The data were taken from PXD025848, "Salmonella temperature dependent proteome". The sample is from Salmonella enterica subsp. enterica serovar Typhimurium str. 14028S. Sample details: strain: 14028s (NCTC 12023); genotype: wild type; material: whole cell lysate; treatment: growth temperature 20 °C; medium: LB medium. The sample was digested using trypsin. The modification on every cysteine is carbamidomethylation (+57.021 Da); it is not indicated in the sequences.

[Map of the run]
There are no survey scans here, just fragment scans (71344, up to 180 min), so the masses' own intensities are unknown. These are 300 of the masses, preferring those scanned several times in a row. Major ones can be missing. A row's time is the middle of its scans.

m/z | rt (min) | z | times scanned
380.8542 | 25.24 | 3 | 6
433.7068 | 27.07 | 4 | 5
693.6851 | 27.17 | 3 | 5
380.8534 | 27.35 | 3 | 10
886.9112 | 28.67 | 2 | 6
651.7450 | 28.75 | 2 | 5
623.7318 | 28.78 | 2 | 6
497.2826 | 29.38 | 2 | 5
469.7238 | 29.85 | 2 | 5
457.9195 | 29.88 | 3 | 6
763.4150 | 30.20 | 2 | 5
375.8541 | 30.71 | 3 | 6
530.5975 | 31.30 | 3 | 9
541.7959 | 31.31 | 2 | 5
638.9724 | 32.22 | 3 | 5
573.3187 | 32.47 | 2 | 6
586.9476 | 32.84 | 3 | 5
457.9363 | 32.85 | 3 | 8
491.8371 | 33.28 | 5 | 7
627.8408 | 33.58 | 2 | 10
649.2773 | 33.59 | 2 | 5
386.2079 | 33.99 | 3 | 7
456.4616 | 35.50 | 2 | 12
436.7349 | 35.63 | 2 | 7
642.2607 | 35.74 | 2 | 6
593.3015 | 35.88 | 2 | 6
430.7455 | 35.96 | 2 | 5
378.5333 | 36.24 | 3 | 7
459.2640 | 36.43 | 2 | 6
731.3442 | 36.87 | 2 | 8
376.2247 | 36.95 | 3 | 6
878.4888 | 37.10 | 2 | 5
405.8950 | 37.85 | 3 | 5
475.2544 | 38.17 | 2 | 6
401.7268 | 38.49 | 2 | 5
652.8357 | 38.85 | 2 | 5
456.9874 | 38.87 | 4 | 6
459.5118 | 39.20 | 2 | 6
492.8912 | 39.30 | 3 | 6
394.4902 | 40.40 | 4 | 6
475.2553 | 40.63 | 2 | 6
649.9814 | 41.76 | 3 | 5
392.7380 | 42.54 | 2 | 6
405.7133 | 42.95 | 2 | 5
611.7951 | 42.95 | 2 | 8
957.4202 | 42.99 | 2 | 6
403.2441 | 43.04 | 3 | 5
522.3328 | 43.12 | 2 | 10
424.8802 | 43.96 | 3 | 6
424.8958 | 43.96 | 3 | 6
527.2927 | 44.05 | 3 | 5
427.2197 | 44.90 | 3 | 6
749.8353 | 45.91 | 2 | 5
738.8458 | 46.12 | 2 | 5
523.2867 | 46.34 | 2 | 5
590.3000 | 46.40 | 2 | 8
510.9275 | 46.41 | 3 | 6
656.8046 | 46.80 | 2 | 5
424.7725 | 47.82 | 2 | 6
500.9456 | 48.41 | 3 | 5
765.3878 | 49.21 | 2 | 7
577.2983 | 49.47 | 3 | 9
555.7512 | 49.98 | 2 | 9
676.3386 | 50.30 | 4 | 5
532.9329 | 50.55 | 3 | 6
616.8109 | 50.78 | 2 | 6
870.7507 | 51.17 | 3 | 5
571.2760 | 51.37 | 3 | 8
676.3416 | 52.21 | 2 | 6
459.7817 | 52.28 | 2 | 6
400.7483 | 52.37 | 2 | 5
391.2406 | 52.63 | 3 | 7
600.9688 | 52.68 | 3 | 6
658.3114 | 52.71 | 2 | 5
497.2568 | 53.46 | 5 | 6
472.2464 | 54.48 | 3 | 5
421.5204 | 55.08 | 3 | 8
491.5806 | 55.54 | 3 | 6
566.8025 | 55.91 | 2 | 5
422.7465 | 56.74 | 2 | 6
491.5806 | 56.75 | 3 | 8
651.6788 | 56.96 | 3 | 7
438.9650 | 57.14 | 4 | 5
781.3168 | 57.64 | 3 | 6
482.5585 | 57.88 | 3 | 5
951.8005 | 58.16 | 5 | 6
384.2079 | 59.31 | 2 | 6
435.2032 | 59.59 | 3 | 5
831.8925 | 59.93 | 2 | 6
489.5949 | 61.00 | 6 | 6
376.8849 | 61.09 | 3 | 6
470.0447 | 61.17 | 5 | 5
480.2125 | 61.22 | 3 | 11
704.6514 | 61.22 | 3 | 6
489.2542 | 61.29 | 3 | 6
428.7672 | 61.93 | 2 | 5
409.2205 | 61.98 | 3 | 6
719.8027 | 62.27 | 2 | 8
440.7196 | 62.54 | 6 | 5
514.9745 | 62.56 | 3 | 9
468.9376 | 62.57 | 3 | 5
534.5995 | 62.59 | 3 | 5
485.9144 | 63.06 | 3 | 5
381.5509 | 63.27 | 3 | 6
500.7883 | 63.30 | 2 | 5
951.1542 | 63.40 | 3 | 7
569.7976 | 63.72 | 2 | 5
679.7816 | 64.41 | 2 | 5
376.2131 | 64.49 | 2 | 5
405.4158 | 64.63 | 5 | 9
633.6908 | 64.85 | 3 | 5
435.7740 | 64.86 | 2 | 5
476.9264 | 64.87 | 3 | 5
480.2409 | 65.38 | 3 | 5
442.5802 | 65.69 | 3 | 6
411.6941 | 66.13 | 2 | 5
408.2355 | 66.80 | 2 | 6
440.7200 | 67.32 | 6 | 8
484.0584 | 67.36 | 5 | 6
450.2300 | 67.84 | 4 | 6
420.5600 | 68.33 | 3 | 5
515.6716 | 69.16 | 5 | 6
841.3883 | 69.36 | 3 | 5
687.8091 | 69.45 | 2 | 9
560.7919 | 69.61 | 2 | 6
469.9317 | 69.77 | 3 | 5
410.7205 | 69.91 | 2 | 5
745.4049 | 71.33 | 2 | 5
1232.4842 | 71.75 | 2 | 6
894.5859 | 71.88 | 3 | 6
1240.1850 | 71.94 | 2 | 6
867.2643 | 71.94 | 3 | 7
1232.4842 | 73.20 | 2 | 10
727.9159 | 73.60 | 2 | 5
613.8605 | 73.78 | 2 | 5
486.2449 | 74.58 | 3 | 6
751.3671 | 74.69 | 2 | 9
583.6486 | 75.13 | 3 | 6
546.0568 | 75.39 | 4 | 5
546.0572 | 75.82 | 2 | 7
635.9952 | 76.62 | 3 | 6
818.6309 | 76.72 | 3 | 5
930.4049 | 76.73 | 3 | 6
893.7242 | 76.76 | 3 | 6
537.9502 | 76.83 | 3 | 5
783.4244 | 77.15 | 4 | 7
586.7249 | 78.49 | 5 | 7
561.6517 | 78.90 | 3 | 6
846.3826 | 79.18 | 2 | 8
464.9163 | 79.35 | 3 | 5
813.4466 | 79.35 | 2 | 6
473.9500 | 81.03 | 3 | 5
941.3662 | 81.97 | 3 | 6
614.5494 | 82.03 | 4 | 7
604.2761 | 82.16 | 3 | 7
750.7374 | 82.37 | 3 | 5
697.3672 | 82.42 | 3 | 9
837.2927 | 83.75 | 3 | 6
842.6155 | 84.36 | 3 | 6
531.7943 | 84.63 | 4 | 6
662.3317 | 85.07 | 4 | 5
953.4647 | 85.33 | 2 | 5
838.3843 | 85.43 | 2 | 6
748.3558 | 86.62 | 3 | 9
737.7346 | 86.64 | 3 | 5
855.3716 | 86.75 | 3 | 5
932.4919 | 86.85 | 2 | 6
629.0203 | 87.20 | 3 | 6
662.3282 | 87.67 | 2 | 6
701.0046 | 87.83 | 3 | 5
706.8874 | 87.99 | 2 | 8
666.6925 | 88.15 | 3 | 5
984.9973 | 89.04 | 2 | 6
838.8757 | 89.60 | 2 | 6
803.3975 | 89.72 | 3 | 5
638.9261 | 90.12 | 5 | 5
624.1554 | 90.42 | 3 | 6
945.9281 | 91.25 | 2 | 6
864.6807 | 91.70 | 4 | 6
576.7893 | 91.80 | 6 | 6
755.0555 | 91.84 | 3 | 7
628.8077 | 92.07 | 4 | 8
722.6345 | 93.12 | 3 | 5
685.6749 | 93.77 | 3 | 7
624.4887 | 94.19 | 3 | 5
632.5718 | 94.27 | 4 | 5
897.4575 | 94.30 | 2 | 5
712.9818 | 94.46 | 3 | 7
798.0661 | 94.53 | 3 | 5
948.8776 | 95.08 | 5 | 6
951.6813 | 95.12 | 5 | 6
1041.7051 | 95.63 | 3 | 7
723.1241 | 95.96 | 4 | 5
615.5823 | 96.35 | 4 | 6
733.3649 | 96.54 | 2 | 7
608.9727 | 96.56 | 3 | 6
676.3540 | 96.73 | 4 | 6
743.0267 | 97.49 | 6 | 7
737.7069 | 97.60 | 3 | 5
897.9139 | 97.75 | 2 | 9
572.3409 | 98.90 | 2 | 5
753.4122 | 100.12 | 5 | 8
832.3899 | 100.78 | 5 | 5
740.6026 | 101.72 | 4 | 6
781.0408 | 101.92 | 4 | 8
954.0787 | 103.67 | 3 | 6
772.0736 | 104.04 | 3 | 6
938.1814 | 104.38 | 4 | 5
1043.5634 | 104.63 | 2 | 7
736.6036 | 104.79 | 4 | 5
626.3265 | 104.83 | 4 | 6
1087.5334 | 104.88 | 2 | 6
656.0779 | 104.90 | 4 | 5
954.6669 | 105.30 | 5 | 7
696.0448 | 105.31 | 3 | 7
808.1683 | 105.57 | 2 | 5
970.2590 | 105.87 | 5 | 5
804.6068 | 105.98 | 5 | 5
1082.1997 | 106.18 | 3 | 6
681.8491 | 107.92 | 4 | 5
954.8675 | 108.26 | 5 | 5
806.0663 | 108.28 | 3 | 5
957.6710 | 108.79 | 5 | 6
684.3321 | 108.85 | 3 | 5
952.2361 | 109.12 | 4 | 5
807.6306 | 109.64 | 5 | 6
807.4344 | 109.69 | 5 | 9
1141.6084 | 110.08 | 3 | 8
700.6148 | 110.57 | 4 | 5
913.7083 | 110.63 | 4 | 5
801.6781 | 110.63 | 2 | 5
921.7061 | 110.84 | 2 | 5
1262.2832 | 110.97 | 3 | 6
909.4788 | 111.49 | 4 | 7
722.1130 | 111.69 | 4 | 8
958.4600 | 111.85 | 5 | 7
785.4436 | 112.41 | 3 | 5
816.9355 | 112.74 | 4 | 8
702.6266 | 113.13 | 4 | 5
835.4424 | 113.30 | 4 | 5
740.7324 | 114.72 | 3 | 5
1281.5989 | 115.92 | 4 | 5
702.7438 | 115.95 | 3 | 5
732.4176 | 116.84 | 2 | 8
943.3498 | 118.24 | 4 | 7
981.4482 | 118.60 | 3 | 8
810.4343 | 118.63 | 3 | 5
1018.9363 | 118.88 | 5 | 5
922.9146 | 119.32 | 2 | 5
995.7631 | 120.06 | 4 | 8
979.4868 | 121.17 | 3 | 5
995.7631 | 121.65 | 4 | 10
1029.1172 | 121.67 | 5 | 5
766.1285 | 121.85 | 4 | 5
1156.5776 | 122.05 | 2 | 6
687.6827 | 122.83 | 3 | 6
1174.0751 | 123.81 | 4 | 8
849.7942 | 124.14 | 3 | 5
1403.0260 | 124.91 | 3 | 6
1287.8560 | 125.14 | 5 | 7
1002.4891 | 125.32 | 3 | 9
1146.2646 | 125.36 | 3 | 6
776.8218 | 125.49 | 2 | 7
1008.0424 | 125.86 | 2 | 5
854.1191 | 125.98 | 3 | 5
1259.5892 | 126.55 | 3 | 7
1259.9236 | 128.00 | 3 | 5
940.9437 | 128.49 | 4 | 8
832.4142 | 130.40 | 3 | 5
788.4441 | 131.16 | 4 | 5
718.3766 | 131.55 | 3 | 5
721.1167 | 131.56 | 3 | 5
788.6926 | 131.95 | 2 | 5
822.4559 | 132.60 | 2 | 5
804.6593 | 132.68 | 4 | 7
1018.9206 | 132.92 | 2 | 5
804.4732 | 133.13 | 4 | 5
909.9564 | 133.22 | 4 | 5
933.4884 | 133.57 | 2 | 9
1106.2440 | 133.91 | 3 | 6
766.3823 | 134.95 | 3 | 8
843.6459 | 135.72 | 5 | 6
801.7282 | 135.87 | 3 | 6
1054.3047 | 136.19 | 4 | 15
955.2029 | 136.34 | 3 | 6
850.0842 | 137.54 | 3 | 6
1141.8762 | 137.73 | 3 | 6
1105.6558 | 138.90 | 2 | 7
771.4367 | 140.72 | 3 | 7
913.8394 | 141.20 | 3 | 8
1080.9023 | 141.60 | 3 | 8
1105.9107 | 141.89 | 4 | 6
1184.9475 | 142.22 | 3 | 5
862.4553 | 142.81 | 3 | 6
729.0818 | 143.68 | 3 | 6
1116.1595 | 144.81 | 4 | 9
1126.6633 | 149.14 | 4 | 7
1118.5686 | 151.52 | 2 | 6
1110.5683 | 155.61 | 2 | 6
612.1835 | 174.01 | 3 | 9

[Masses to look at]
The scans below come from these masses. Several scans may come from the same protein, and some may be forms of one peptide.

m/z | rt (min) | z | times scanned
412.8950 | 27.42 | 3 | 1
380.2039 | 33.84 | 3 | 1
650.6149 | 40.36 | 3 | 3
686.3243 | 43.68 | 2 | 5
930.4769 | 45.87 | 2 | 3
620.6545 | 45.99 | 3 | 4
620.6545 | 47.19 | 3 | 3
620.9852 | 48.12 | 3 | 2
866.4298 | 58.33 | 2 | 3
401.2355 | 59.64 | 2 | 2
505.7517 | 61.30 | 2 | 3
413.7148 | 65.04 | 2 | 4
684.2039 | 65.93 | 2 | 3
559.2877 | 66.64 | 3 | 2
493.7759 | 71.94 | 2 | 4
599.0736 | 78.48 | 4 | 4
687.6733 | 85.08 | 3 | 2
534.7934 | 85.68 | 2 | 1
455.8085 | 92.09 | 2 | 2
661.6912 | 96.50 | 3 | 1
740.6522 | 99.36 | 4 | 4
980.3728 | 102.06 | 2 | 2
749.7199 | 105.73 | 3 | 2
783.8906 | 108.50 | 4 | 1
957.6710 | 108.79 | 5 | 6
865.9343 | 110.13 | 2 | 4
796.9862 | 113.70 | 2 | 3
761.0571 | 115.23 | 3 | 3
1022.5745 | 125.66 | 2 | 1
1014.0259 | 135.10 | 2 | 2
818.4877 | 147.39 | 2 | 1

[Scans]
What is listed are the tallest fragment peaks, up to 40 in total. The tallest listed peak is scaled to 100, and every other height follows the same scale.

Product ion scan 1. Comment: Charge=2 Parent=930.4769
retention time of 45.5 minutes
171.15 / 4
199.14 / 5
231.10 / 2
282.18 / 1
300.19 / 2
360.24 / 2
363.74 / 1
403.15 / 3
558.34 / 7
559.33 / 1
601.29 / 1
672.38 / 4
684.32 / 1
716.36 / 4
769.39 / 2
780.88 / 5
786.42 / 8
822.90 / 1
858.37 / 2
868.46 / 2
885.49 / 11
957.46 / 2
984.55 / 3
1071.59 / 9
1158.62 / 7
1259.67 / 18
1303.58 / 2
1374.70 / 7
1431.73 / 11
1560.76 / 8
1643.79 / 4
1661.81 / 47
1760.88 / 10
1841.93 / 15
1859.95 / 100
Putative IDs:
* VVTEGDTSSVVNNPTGRK: very strong
From: Stationary-phase-induced ribosome-associated protein (sra, Q7CQJ0)
Marked peaks:
171.15	a2
199.14	b2
231.10	internal-TE
282.18	b3-H2O
300.19	b3
360.24	y3
403.15	internal-TEGD
558.34	y5
601.29	b6
672.38	y6
684.32	b7-H2O
716.36	y14 2+
769.39	y7-NH3
780.88	y15 2+
786.42	y7
822.90	y16-NH3 2+
868.46	y8-NH3
885.49	y8
957.46	b10-H2O
984.55	y9
1071.59	y10
1158.62	y11
1259.67	y12
1374.70	y13
1431.73	y14
1560.76	y15
1643.79	y16-H2O
1661.81	y16
1760.88	y17
1859.95	precursor

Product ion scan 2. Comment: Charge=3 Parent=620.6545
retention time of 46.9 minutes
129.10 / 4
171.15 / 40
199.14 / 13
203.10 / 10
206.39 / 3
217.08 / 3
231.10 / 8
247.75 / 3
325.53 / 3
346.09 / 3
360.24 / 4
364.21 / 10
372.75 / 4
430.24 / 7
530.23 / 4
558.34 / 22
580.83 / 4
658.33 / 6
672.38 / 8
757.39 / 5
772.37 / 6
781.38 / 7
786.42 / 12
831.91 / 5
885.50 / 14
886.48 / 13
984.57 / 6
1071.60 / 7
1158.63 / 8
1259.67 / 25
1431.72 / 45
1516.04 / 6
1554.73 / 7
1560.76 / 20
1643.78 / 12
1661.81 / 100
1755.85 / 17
Same neutral mass as scan 1, at another charge. Recurring here: scan 1's y8, y9, y10, y11, y12, y14, y15 and y16.
Putative IDs:
* VVTEGDTSSVVNNPTGRK: very strong
From: Stationary-phase-induced ribosome-associated protein (sra, Q7CQJ0)
Marked peaks:
129.10	y1-H2O
171.15	a2
199.14	b2
203.10	internal-TE-CO
217.08	internal-DT
231.10	internal-TE
360.24	y3
558.34	y5
672.38	y6
772.37	y15-NH3 2+
786.42	y7
885.50	y8
984.57	y9
1071.60	y10
1158.63	y11
1259.67	y12
1431.72	y14
1560.76	y15
1661.81	y16

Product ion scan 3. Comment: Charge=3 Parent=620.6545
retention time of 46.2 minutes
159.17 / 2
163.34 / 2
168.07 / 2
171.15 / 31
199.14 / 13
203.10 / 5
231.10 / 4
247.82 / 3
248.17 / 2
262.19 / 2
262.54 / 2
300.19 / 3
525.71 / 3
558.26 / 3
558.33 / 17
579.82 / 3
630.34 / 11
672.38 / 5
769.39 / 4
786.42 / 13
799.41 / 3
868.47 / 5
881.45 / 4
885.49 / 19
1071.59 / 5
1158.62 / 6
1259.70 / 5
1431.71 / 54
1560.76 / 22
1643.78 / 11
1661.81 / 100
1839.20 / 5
Same precursor as scan 2. Recurring here: scan 2's y6, y7, y8, y10, y11, y14, y15 and y16.
Putative IDs:
* VVTEGDTSSVVNNPTGRK: very strong
From: Stationary-phase-induced ribosome-associated protein (sra, Q7CQJ0)
Marked peaks:
171.15	a2
199.14	b2
203.10	internal-TE-CO
231.10	internal-TE
300.19	b3
558.33	y5
579.82	y11 2+
630.34	y12 2+
672.38	y6
769.39	y7-NH3
786.42	y7
868.47	y8-NH3
885.49	y8
1071.59	y10
1158.62	y11
1431.71	y14
1560.76	y15
1661.81	y16

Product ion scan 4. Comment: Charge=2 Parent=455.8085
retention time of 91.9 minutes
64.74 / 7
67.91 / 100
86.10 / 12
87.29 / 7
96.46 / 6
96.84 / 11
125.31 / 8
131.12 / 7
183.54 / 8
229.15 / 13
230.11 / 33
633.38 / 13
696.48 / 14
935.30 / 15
Putative IDs:
* ITVVPILR: weak
From: Uracil phosphoribosyltransferase (upp, P0A2M5), if the peptide is right
Marked peaks:
86.10	imm(L/I)
696.48	y6

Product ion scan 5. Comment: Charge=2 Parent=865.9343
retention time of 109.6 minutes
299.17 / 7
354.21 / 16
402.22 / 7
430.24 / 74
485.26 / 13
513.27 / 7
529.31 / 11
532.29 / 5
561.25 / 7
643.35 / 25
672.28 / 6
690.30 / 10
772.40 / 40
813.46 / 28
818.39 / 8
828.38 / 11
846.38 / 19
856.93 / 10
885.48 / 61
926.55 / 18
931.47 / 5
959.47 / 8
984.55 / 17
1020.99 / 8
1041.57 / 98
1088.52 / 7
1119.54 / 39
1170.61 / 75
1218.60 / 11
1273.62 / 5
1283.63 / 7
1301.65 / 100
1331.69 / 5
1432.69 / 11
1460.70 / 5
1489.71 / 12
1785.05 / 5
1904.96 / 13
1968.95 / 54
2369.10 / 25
Putative IDs:
* AGLGMMEGVLENVPSAR: very strong
From: Uracil phosphoribosyltransferase (upp, P0A2M5)
Marked peaks:
299.17	b4
430.24	y4
529.31	y5
561.25	b6
643.35	y6
672.28	b7-H2O
690.30	b7
772.40	y7
818.39	a9
828.38	b9-H2O
846.38	b9
856.93	precursor-H2O 2+
885.48	y8
931.47	a10
959.47	b10
984.55	y9
1041.57	y10
1088.52	b11
1170.61	y11
1283.63	b13-H2O
1301.65	y12
1432.69	y13
1489.71	y14

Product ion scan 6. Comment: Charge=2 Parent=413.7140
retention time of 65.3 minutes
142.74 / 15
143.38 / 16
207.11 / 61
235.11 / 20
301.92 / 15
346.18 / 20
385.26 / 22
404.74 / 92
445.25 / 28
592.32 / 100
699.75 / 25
Putative IDs:
* SFFVGNR: very strong
From: Fructose-1,6-bisphosphatase class 1 (fbp, Q8ZK67)
Marked peaks:
207.11	a2
235.11	b2
346.18	y3
445.25	y4
592.32	y5

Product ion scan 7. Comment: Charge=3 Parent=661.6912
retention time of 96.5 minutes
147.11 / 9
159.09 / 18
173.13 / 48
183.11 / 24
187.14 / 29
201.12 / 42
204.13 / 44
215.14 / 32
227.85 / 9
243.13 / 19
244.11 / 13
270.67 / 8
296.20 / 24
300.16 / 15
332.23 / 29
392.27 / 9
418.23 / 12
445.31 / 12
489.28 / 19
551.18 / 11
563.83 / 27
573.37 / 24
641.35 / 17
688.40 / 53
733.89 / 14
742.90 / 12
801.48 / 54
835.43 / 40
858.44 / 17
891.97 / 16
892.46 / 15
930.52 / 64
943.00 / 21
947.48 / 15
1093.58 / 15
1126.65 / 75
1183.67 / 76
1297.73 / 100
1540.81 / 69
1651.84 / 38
Putative IDs:
* VTIEGWNGPVEIDQIKGK: very strong
From: Uracil phosphoribosyltransferase (upp, P0A2M5)
Marked peaks:
147.11	y1
159.09	imm(W)
173.13	a2
183.11	b2-H2O
187.14	internal-TI-CO
201.12	b2
204.13	y2
215.14	internal-TI
243.13	internal-IE
244.11	internal-GW
296.20	b3-H2O
300.16	internal-IEG
332.23	y3
445.31	y4
563.83	y10 2+
573.37	y5
688.40	y6
733.89	y13-NH3 2+
801.48	y7
835.43	y15 2+
891.97	y16 2+
930.52	y8
1126.65	y10
1183.67	y11
1297.73	y12
1540.81	y14
1651.84	b15

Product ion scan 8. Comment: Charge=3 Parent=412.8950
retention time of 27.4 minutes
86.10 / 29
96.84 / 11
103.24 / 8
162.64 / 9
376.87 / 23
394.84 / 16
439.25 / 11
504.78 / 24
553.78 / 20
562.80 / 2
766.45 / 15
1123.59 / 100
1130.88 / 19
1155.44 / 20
Putative IDs:
* LDNQATKYRK: moderate
From: Major outer membrane lipoprotein Lpp 1 (lpp1, Q7CQN4), if the peptide is right
Marked peaks:
86.10	imm(L/I)
439.25	y7-NH3 2+
504.78	y8 2+
553.78	y9-NH3 2+
766.45	y6
1123.59	y9

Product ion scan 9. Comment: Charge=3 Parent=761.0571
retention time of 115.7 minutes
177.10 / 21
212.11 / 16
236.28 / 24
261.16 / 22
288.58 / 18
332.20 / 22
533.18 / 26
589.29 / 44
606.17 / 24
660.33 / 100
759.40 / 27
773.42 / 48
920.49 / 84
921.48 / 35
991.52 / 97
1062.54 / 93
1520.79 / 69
Putative IDs:
* LRLLYECNPMAFLAEQAGGK: strong
From: Fructose-1,6-bisphosphatase class 1 (fbp, Q8ZK67)
Marked peaks:
261.16	y3
332.20	y4
589.29	y6
660.33	y7
773.42	y8
920.49	y9
991.52	y10
1062.54	b8

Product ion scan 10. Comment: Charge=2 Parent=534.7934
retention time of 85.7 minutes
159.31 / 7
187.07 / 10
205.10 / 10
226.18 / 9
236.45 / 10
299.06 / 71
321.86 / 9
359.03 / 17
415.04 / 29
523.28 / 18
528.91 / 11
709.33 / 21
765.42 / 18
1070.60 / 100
Putative IDs:
* FGVEIYAAAK: moderate
From: Probable transcriptional regulatory protein YeeN (yeeN, Q8ZK08), if the peptide is right
Marked peaks:
205.10	b2
523.28	y5
765.42	y7

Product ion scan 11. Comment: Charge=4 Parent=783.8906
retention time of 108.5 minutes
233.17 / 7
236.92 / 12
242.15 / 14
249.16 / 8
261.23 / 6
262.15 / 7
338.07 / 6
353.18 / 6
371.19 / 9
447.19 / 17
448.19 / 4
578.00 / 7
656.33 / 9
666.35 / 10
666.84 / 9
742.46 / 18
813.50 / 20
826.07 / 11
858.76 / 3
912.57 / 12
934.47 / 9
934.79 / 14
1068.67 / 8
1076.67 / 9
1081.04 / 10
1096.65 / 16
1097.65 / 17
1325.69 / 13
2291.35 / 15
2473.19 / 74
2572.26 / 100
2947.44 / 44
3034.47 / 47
Putative IDs: unknown

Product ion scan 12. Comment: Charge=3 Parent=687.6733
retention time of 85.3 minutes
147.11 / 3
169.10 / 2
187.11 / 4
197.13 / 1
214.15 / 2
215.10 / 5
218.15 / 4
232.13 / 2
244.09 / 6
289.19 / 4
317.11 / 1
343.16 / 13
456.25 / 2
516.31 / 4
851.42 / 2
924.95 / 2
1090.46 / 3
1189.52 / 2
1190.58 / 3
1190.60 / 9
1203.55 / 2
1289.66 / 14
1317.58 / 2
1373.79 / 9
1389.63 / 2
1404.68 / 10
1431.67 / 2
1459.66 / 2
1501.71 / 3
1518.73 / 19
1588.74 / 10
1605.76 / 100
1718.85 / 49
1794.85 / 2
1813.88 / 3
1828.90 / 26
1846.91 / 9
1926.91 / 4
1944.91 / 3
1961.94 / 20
Putative IDs:
* VDQLSNDVNAMRSDVQAAK: very strong
From: Major outer membrane lipoprotein Lpp 1 (lpp1, Q7CQN4) (or a close relative)
Marked peaks:
147.11	y1
187.11	a2
215.10	b2
218.15	y2
244.09	internal-DQ
289.19	y3
317.11	internal-SND
343.16	b3
456.25	b4
516.31	y5
851.42	y16-NH3 2+
1190.60	y11
1289.66	y12
1404.68	y13
1501.71	y14-NH3
1518.73	y14
1588.74	y15-NH3
1605.76	y15
1718.85	y16
1828.90	y17-H2O
1846.91	y17
1944.91	y18-NH3
1961.94	y18

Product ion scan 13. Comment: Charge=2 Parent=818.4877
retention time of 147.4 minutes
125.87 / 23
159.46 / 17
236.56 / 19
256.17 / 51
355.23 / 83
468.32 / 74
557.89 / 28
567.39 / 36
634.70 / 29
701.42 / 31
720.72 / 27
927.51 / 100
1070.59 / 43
Putative IDs:
* (+43.01)-VLVLVAAPEGIAALEK: weak
From: Uracil phosphoribosyltransferase (upp, P0A2M5), if the peptide is right
Marked peaks:
256.17	b2
355.23	b3
468.32	b4
567.39	b5
701.42	y7
927.51	y9

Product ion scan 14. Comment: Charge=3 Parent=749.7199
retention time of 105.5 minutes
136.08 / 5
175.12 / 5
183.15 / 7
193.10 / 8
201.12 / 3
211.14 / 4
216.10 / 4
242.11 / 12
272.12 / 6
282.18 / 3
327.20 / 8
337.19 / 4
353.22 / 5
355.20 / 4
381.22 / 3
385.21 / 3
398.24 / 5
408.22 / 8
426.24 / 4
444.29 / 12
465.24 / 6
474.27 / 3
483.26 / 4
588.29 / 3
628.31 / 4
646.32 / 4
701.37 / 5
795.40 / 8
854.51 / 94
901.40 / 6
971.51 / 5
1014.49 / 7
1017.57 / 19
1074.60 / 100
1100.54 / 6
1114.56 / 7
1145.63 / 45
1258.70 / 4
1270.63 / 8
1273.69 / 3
Putative IDs:
* GYVTNVETIGIENGVIEFHR: strong
From: ZinT domain-containing protein (STM14_1523, A0A0F6B0H5)
Marked peaks:
136.08	imm(Y)
175.12	y1
193.10	a2
588.29	y4
701.37	y5
971.51	y8
1100.54	y9
1270.63	y11
Likely co-fragmented peptide: SGPLAGYPVVDLGVR/2 at m/z 750.42, with b3 242.11, b4 355.20, b5 426.24, y4 444.29, b6 483.26, b7 646.32, y8 854.51, y9 1017.57, y10 1074.60, y11 1145.63

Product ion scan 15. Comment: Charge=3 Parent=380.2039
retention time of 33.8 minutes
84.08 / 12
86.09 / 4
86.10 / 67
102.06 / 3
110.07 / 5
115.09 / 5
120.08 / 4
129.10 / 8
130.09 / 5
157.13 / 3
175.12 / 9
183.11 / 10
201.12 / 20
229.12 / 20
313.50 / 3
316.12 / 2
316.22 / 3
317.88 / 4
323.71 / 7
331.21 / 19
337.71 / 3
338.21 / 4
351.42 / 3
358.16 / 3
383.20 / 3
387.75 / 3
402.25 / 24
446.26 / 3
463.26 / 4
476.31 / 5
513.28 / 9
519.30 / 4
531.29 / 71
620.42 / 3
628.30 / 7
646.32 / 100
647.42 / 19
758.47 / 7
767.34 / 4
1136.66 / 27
Putative IDs: not identified
Seems to contain ions of: LDEAGVR/2 at m/z 380.20, with y1 175.12, b2 229.12, y3 331.21, b3 358.16, y4 402.25, y5 531.29, y6 646.32

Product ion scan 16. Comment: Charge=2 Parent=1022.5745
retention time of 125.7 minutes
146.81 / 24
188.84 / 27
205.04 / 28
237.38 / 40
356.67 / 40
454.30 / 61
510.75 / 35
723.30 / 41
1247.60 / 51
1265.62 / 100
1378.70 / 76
Putative IDs:
* LVLGAVILGSTLLAGCSSNAK: weak
From: Major outer membrane lipoprotein Lpp 1 (lpp1, Q7CQN4), if the peptide is right
Marked peaks:
454.30	b5
723.30	y7
1247.60	y13-H2O
1265.62	y13
1378.70	y14

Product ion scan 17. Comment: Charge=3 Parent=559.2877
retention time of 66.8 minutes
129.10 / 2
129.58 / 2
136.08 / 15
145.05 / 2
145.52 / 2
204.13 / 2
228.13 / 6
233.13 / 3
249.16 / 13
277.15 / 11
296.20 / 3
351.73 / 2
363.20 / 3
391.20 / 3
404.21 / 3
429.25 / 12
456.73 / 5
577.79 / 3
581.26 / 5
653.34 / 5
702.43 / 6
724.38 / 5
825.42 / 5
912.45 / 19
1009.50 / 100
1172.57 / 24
Putative IDs:
* GGIYLYPSTASHPQGK: very strong
From: Fructose-1,6-bisphosphatase class 1 (fbp, Q8ZK67)
Marked peaks:
129.10	y1-H2O
136.08	imm(Y)
204.13	y2
228.13	b3
249.16	internal-IY-CO
277.15	internal-IY
363.20	a4
391.20	b4
404.21	y8-H2O 2+
429.25	y4
456.73	y9 2+
577.79	y11-H2O 2+
653.34	y6
724.38	y7
825.42	y8
912.45	y9
1009.50	y10
1172.57	y11

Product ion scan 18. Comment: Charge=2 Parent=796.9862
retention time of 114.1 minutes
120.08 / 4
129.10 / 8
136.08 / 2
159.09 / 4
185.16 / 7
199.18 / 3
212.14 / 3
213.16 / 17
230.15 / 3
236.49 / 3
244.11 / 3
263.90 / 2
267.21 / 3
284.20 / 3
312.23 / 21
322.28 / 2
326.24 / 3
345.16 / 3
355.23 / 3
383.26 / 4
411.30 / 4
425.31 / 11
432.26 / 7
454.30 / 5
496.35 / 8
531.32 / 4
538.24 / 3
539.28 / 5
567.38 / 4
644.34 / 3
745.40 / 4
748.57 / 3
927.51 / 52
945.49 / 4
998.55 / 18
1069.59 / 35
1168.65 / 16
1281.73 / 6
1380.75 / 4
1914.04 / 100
Putative IDs:
* VLVLVAAPEGIAALEK: strong
From: Uracil phosphoribosyltransferase (upp, P0A2M5)
Marked peaks:
129.10	y1-H2O
185.16	a2
213.16	b2
284.20	internal-LVA
312.23	b3
326.24	internal-LVL
355.23	internal-LVAA
383.26	internal-VLVA
425.31	b4
531.32	y5
539.28	internal-PEGIAA
927.51	y9
998.55	y10
1069.59	y11
1168.65	y12
1281.73	y13

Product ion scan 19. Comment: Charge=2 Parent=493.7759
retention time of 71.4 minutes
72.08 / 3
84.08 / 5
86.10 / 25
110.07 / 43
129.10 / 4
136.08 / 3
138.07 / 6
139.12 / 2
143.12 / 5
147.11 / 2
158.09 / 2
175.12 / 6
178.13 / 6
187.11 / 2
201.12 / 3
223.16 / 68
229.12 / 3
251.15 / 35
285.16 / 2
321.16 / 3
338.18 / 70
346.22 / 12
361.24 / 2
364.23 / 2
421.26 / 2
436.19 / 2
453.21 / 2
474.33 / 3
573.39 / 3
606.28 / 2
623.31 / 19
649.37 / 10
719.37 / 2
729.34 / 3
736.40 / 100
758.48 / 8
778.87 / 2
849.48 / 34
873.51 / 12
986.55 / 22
Putative IDs:
* HILGLDYR: very strong
From: Stationary-phase-induced ribosome-associated protein (sra, Q7CQJ0)
Marked peaks:
86.10	imm(L/I)
110.07	imm(H)
136.08	imm(Y)
158.09	y1-NH3
175.12	y1
201.12	internal-LD-CO
223.16	a2
229.12	internal-LD
251.15	b2
321.16	y2-NH3
338.18	y2
346.22	b3-H2O
364.23	b3
421.26	b4
436.19	y3-NH3
453.21	y3
606.28	y5-NH3
623.31	y5
649.37	b6
719.37	y6-NH3
736.40	y6
849.48	y7
986.55	precursor

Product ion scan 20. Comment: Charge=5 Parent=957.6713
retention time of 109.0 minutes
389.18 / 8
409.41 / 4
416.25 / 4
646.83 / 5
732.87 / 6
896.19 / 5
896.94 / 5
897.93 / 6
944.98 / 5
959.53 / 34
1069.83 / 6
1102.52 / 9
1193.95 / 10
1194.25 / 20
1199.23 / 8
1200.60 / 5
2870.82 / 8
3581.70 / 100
Putative IDs: none found

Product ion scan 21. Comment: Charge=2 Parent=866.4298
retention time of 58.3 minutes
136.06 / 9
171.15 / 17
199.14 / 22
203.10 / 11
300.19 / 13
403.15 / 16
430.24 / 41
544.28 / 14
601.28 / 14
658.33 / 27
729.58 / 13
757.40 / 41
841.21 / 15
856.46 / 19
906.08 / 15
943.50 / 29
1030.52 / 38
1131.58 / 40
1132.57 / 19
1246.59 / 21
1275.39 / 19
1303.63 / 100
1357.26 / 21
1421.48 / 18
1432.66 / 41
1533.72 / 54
Relative to scan 1, the neutral mass is about 128.09 Da lighter. Shared peaks include that scan's b2, b3 and b6. Moved by the same mass: that scan's y5 to 430.24 (y4 here), y6 to 544.28 (y5 here), y7 to 658.33 (y6 here), y8 to 757.40 (y7 here), y9 to 856.46 (y8 here).
Putative IDs:
* VVTEGDTSSVVNNPTGR: very strong
From: Stationary-phase-induced ribosome-associated protein (sra, Q7CQJ0)
Marked peaks:
171.15	a2
199.14	b2
300.19	b3
403.15	internal-TEGD
430.24	y4
544.28	y5
601.28	b6
658.33	y6
757.40	y7
856.46	y8
943.50	y9
1030.52	y10
1131.58	y11
1246.59	y12
1303.63	y13
1432.66	y14
1533.72	y15

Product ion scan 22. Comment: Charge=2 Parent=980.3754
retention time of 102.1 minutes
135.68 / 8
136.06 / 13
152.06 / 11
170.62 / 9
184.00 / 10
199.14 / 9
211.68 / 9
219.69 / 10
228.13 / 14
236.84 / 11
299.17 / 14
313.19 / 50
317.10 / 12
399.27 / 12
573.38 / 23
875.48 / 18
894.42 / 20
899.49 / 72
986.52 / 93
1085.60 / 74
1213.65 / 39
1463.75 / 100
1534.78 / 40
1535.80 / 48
Putative IDs: unidentified
Seems to contain ions of: VVNIASYQVSPNDVVSIR/2 at m/z 980.53, with b2 199.14, b3 313.19, y5 573.38, y8 899.49, y10 1085.60, y11 1213.65, y13 1463.75, y14 1534.78

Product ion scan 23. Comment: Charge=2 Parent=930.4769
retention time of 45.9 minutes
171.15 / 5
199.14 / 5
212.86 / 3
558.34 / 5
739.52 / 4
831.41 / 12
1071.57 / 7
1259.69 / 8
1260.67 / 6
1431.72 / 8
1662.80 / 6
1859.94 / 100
Same precursor as scan 1 and at about the same time. The peaks in common include scan 1's b2, y5 and y14.
Putative IDs:
* VVTEGDTSSVVNNPTGRK: strong
From: Stationary-phase-induced ribosome-associated protein (sra, Q7CQJ0)
Marked peaks:
171.15	a2
199.14	b2
558.34	y5
831.41	y16 2+
1431.72	y14
1859.94	precursor

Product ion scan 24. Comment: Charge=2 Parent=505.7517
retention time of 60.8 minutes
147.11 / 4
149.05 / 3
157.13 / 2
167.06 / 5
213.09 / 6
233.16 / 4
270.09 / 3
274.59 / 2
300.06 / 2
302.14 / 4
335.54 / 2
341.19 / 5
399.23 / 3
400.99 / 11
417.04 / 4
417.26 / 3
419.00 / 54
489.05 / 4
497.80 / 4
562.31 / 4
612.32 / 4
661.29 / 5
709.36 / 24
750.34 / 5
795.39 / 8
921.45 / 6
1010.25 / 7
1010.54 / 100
Putative IDs:
* FIREYPDA: strong
From: Fructose-1,6-bisphosphatase class 1 (fbp, Q8ZK67)
Marked peaks:
233.16	a2
302.14	y3
417.26	b3
709.36	b5
750.34	y6
921.45	b7

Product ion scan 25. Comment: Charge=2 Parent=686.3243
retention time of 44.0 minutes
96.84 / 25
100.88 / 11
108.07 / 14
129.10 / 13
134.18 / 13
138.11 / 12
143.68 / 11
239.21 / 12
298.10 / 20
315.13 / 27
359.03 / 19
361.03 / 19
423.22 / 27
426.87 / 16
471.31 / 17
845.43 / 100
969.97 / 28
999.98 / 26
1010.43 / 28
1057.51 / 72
Putative IDs:
* QGEPDPESNSALK: weak
From: Probable transcriptional regulatory protein YeeN (yeeN, Q8ZK08), if the peptide is right
Marked peaks:
129.10	y1-H2O
298.10	b3-NH3
315.13	b3
423.22	y8 2+
845.43	y8
1057.51	y10

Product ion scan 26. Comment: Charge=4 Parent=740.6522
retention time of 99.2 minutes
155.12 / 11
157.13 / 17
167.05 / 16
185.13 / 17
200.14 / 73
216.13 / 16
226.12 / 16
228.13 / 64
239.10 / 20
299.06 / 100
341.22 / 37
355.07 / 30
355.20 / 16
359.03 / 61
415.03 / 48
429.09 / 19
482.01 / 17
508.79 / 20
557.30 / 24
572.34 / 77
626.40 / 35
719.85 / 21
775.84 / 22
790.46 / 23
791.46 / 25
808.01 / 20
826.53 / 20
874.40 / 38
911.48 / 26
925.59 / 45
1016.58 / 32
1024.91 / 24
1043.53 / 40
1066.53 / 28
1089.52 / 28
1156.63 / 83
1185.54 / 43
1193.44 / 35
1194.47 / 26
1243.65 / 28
Putative IDs: unidentified

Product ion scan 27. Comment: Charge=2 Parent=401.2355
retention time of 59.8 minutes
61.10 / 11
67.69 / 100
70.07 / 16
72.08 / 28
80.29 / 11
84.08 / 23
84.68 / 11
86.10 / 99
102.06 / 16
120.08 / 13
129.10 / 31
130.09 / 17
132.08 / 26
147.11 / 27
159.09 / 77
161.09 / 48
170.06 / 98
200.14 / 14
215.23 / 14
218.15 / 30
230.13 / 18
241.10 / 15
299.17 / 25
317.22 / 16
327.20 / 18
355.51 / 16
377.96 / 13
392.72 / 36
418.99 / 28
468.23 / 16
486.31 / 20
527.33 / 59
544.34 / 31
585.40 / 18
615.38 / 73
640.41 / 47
Putative IDs:
* WANIVAK: strong
From: Probable transcriptional regulatory protein YeeN (yeeN, Q8ZK08)
Marked peaks:
72.08	imm(V)
84.08	imm(K-NH3)
86.10	imm(L/I)
129.10	y1-H2O
130.09	y1-NH3
147.11	y1
159.09	imm(W)
200.14	y2-H2O
218.15	y2
230.13	a2
299.17	internal-ANI
317.22	y3
327.20	internal-NIV
392.72	precursor-NH3 2+
468.23	b4-NH3
544.34	y5
615.38	y6

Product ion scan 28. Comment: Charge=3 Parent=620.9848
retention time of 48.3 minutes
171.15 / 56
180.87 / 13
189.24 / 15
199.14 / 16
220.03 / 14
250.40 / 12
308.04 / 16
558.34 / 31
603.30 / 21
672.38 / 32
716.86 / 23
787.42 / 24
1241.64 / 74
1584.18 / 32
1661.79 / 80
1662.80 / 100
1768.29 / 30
Compared with scan 2, this peptide measures about 0.99 Da heavier. Recurring here: scan 2's b2, y5 and y6. Shifted by that mass: scan 2's y7 to 787.42, y16 to 1662.80.
Putative IDs:
* VVTEGDTSSVVN(+0.98)NPTGRK: moderate
* VVTEGDTSSVVNN(+0.98)PTGRK: very weak
From: Stationary-phase-induced ribosome-associated protein (sra, Q7CQJ0)
Marked peaks for the first candidate:
171.15	a2
199.14	b2
558.34	y5
672.38	y6
716.86	y14 2+
787.42	y7
1662.80	y16

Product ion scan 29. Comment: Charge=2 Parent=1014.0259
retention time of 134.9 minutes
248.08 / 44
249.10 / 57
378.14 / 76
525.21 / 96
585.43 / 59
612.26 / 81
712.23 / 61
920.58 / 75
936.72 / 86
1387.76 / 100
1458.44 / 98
Putative IDs:
* (-17.03)-QHEFSQATGELTALLSAIK: very weak
From: Fructose-1,6-bisphosphatase class 1 (fbp, Q8ZK67), if the peptide is right
Marked peaks:
249.10	b2
378.14	b3
525.21	b4

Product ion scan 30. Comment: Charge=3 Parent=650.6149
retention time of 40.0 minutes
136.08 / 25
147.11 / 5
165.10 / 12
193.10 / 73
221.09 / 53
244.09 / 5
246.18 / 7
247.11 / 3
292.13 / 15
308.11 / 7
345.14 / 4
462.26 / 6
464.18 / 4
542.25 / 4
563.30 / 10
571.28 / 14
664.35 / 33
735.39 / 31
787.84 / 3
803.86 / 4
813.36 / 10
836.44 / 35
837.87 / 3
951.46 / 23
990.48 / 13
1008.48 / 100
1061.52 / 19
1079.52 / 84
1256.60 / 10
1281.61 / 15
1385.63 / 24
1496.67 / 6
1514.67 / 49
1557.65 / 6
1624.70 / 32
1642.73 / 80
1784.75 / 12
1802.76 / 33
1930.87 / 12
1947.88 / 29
Putative IDs:
* FCQEEDSSTSRPYTSR: strong
From: Fructose-1,6-bisphosphatase class 1 (fbp, Q8ZK67)
Marked peaks:
136.08	imm(Y)
308.11	b2
571.28	y10 2+
813.36	y14-NH3 2+
1256.60	y11
1385.63	y12
1496.67	y13-H2O
1514.67	y13
1642.73	y14
1784.75	y15-H2O
1802.76	y15
Likely co-fragmented peptide: GYAGDTATTSEVK/2 at m/z 650.31, with y1 147.11, b2 221.09, y2 246.18, b3 292.13, y4 462.26, b5 464.18, y5 563.30, y6 664.35, y7 735.39, y8 836.44, y9 951.46, y10 1008.48, y11 1079.52

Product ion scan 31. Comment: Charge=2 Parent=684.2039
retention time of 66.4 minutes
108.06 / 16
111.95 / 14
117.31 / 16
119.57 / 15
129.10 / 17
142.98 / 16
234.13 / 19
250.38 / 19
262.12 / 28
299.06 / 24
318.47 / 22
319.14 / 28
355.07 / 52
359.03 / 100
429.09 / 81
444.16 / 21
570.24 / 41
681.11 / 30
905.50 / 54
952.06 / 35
Putative IDs: no reliable match

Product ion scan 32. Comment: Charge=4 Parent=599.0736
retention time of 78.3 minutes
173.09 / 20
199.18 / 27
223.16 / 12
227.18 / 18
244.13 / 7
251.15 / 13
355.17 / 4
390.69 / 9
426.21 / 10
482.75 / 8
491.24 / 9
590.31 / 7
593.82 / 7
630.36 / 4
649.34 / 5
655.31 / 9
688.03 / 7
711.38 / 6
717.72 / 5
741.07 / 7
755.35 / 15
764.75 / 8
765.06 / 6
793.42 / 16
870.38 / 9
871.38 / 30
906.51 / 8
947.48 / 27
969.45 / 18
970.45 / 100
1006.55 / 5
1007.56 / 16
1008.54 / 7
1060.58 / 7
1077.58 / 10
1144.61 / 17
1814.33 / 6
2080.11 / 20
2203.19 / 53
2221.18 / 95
Putative IDs:
* TAAAADRTGHALLHTLYQQNLK: strong
From: Succinate dehydrogenase flavoprotein subunit (sdhA, Q8ZQU3)
Marked peaks:
173.09	b2
244.13	b3
630.36	y5
741.07	y20 3+
764.75	y21 3+
793.42	y6
906.51	y7
1007.56	y8
1144.61	y9
2203.19	y20-H2O
2221.18	y20

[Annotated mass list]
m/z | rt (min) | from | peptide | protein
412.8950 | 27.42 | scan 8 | LDNQATKYRK (uncertain) | lpp1, if the peptide is right
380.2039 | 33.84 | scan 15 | unlabelled | -
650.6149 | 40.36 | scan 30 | FCQEEDSSTSRPYTSR | fbp
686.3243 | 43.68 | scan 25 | QGEPDPESNSALK (uncertain) | yeeN, if the peptide is right
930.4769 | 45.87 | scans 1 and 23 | VVTEGDTSSVVNNPTGRK | sra
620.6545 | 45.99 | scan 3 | VVTEGDTSSVVNNPTGRK | sra
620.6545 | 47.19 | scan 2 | VVTEGDTSSVVNNPTGRK | sra
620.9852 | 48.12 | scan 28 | VVTEGDTSSVVN(+0.98)NPTGRK (site uncertain) | sra
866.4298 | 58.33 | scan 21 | VVTEGDTSSVVNNPTGR | sra
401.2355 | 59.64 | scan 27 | WANIVAK | yeeN
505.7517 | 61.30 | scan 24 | FIREYPDA | fbp
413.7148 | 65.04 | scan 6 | SFFVGNR | fbp
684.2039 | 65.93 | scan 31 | unlabelled | -
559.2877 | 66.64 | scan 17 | GGIYLYPSTASHPQGK | fbp
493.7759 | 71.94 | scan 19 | HILGLDYR | sra
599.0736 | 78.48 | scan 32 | TAAAADRTGHALLHTLYQQNLK | sdhA
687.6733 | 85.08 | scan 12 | VDQLSNDVNAMRSDVQAAK | lpp1 (or a close relative)
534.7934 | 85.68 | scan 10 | FGVEIYAAAK (uncertain) | yeeN, if the peptide is right
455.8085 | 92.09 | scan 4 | ITVVPILR (uncertain) | upp, if the peptide is right
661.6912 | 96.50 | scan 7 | VTIEGWNGPVEIDQIKGK | upp
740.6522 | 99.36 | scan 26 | unlabelled | -
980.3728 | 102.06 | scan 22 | unlabelled | -
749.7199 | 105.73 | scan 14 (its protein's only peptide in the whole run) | GYVTNVETIGIENGVIEFHR | ZinT domain-containing protein (A0A0F6B0H5) (rests on one peptide)
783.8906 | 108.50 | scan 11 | unlabelled | -
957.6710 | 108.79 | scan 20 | unlabelled | -
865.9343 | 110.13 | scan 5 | AGLGMMEGVLENVPSAR | upp
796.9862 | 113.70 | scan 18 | VLVLVAAPEGIAALEK | upp
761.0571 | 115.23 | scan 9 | LRLLYECNPMAFLAEQAGGK | fbp
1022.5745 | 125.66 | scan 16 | LVLGAVILGSTLLAGCSSNAK (uncertain) | lpp1, if the peptide is right
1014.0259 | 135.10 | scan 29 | (-17.03)-QHEFSQATGELTALLSAIK (only a guess) | fbp, if the peptide is right
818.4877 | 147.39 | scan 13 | (+43.01)-VLVLVAAPEGIAALEK (only a guess) | upp, if the peptide is right

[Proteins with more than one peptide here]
- Scans 1, 2, 3, 19, 21, 23 and 28: 3 peptides of Stationary-phase-induced ribosome-associated protein (sra, Q7CQJ0). These scans cover residues 9-16 and 23-40 of its 47 residues.
- Scans 5, 7 and 18: 3 peptides of Uracil phosphoribosyltransferase (upp, P0A2M5). These scans cover residues 52-69, 79-95 and 156-171 of its 208 residues. Scans 4 and 13 may belong here too.
- Scans 6, 9, 17, 24 and 30: 5 peptides of Fructose-1,6-bisphosphatase class 1 (fbp, Q8ZK67). These scans cover residues 223-238, 254-289, 310-316 and 325-332 of its 332 residues. Scan 29 may belong here too.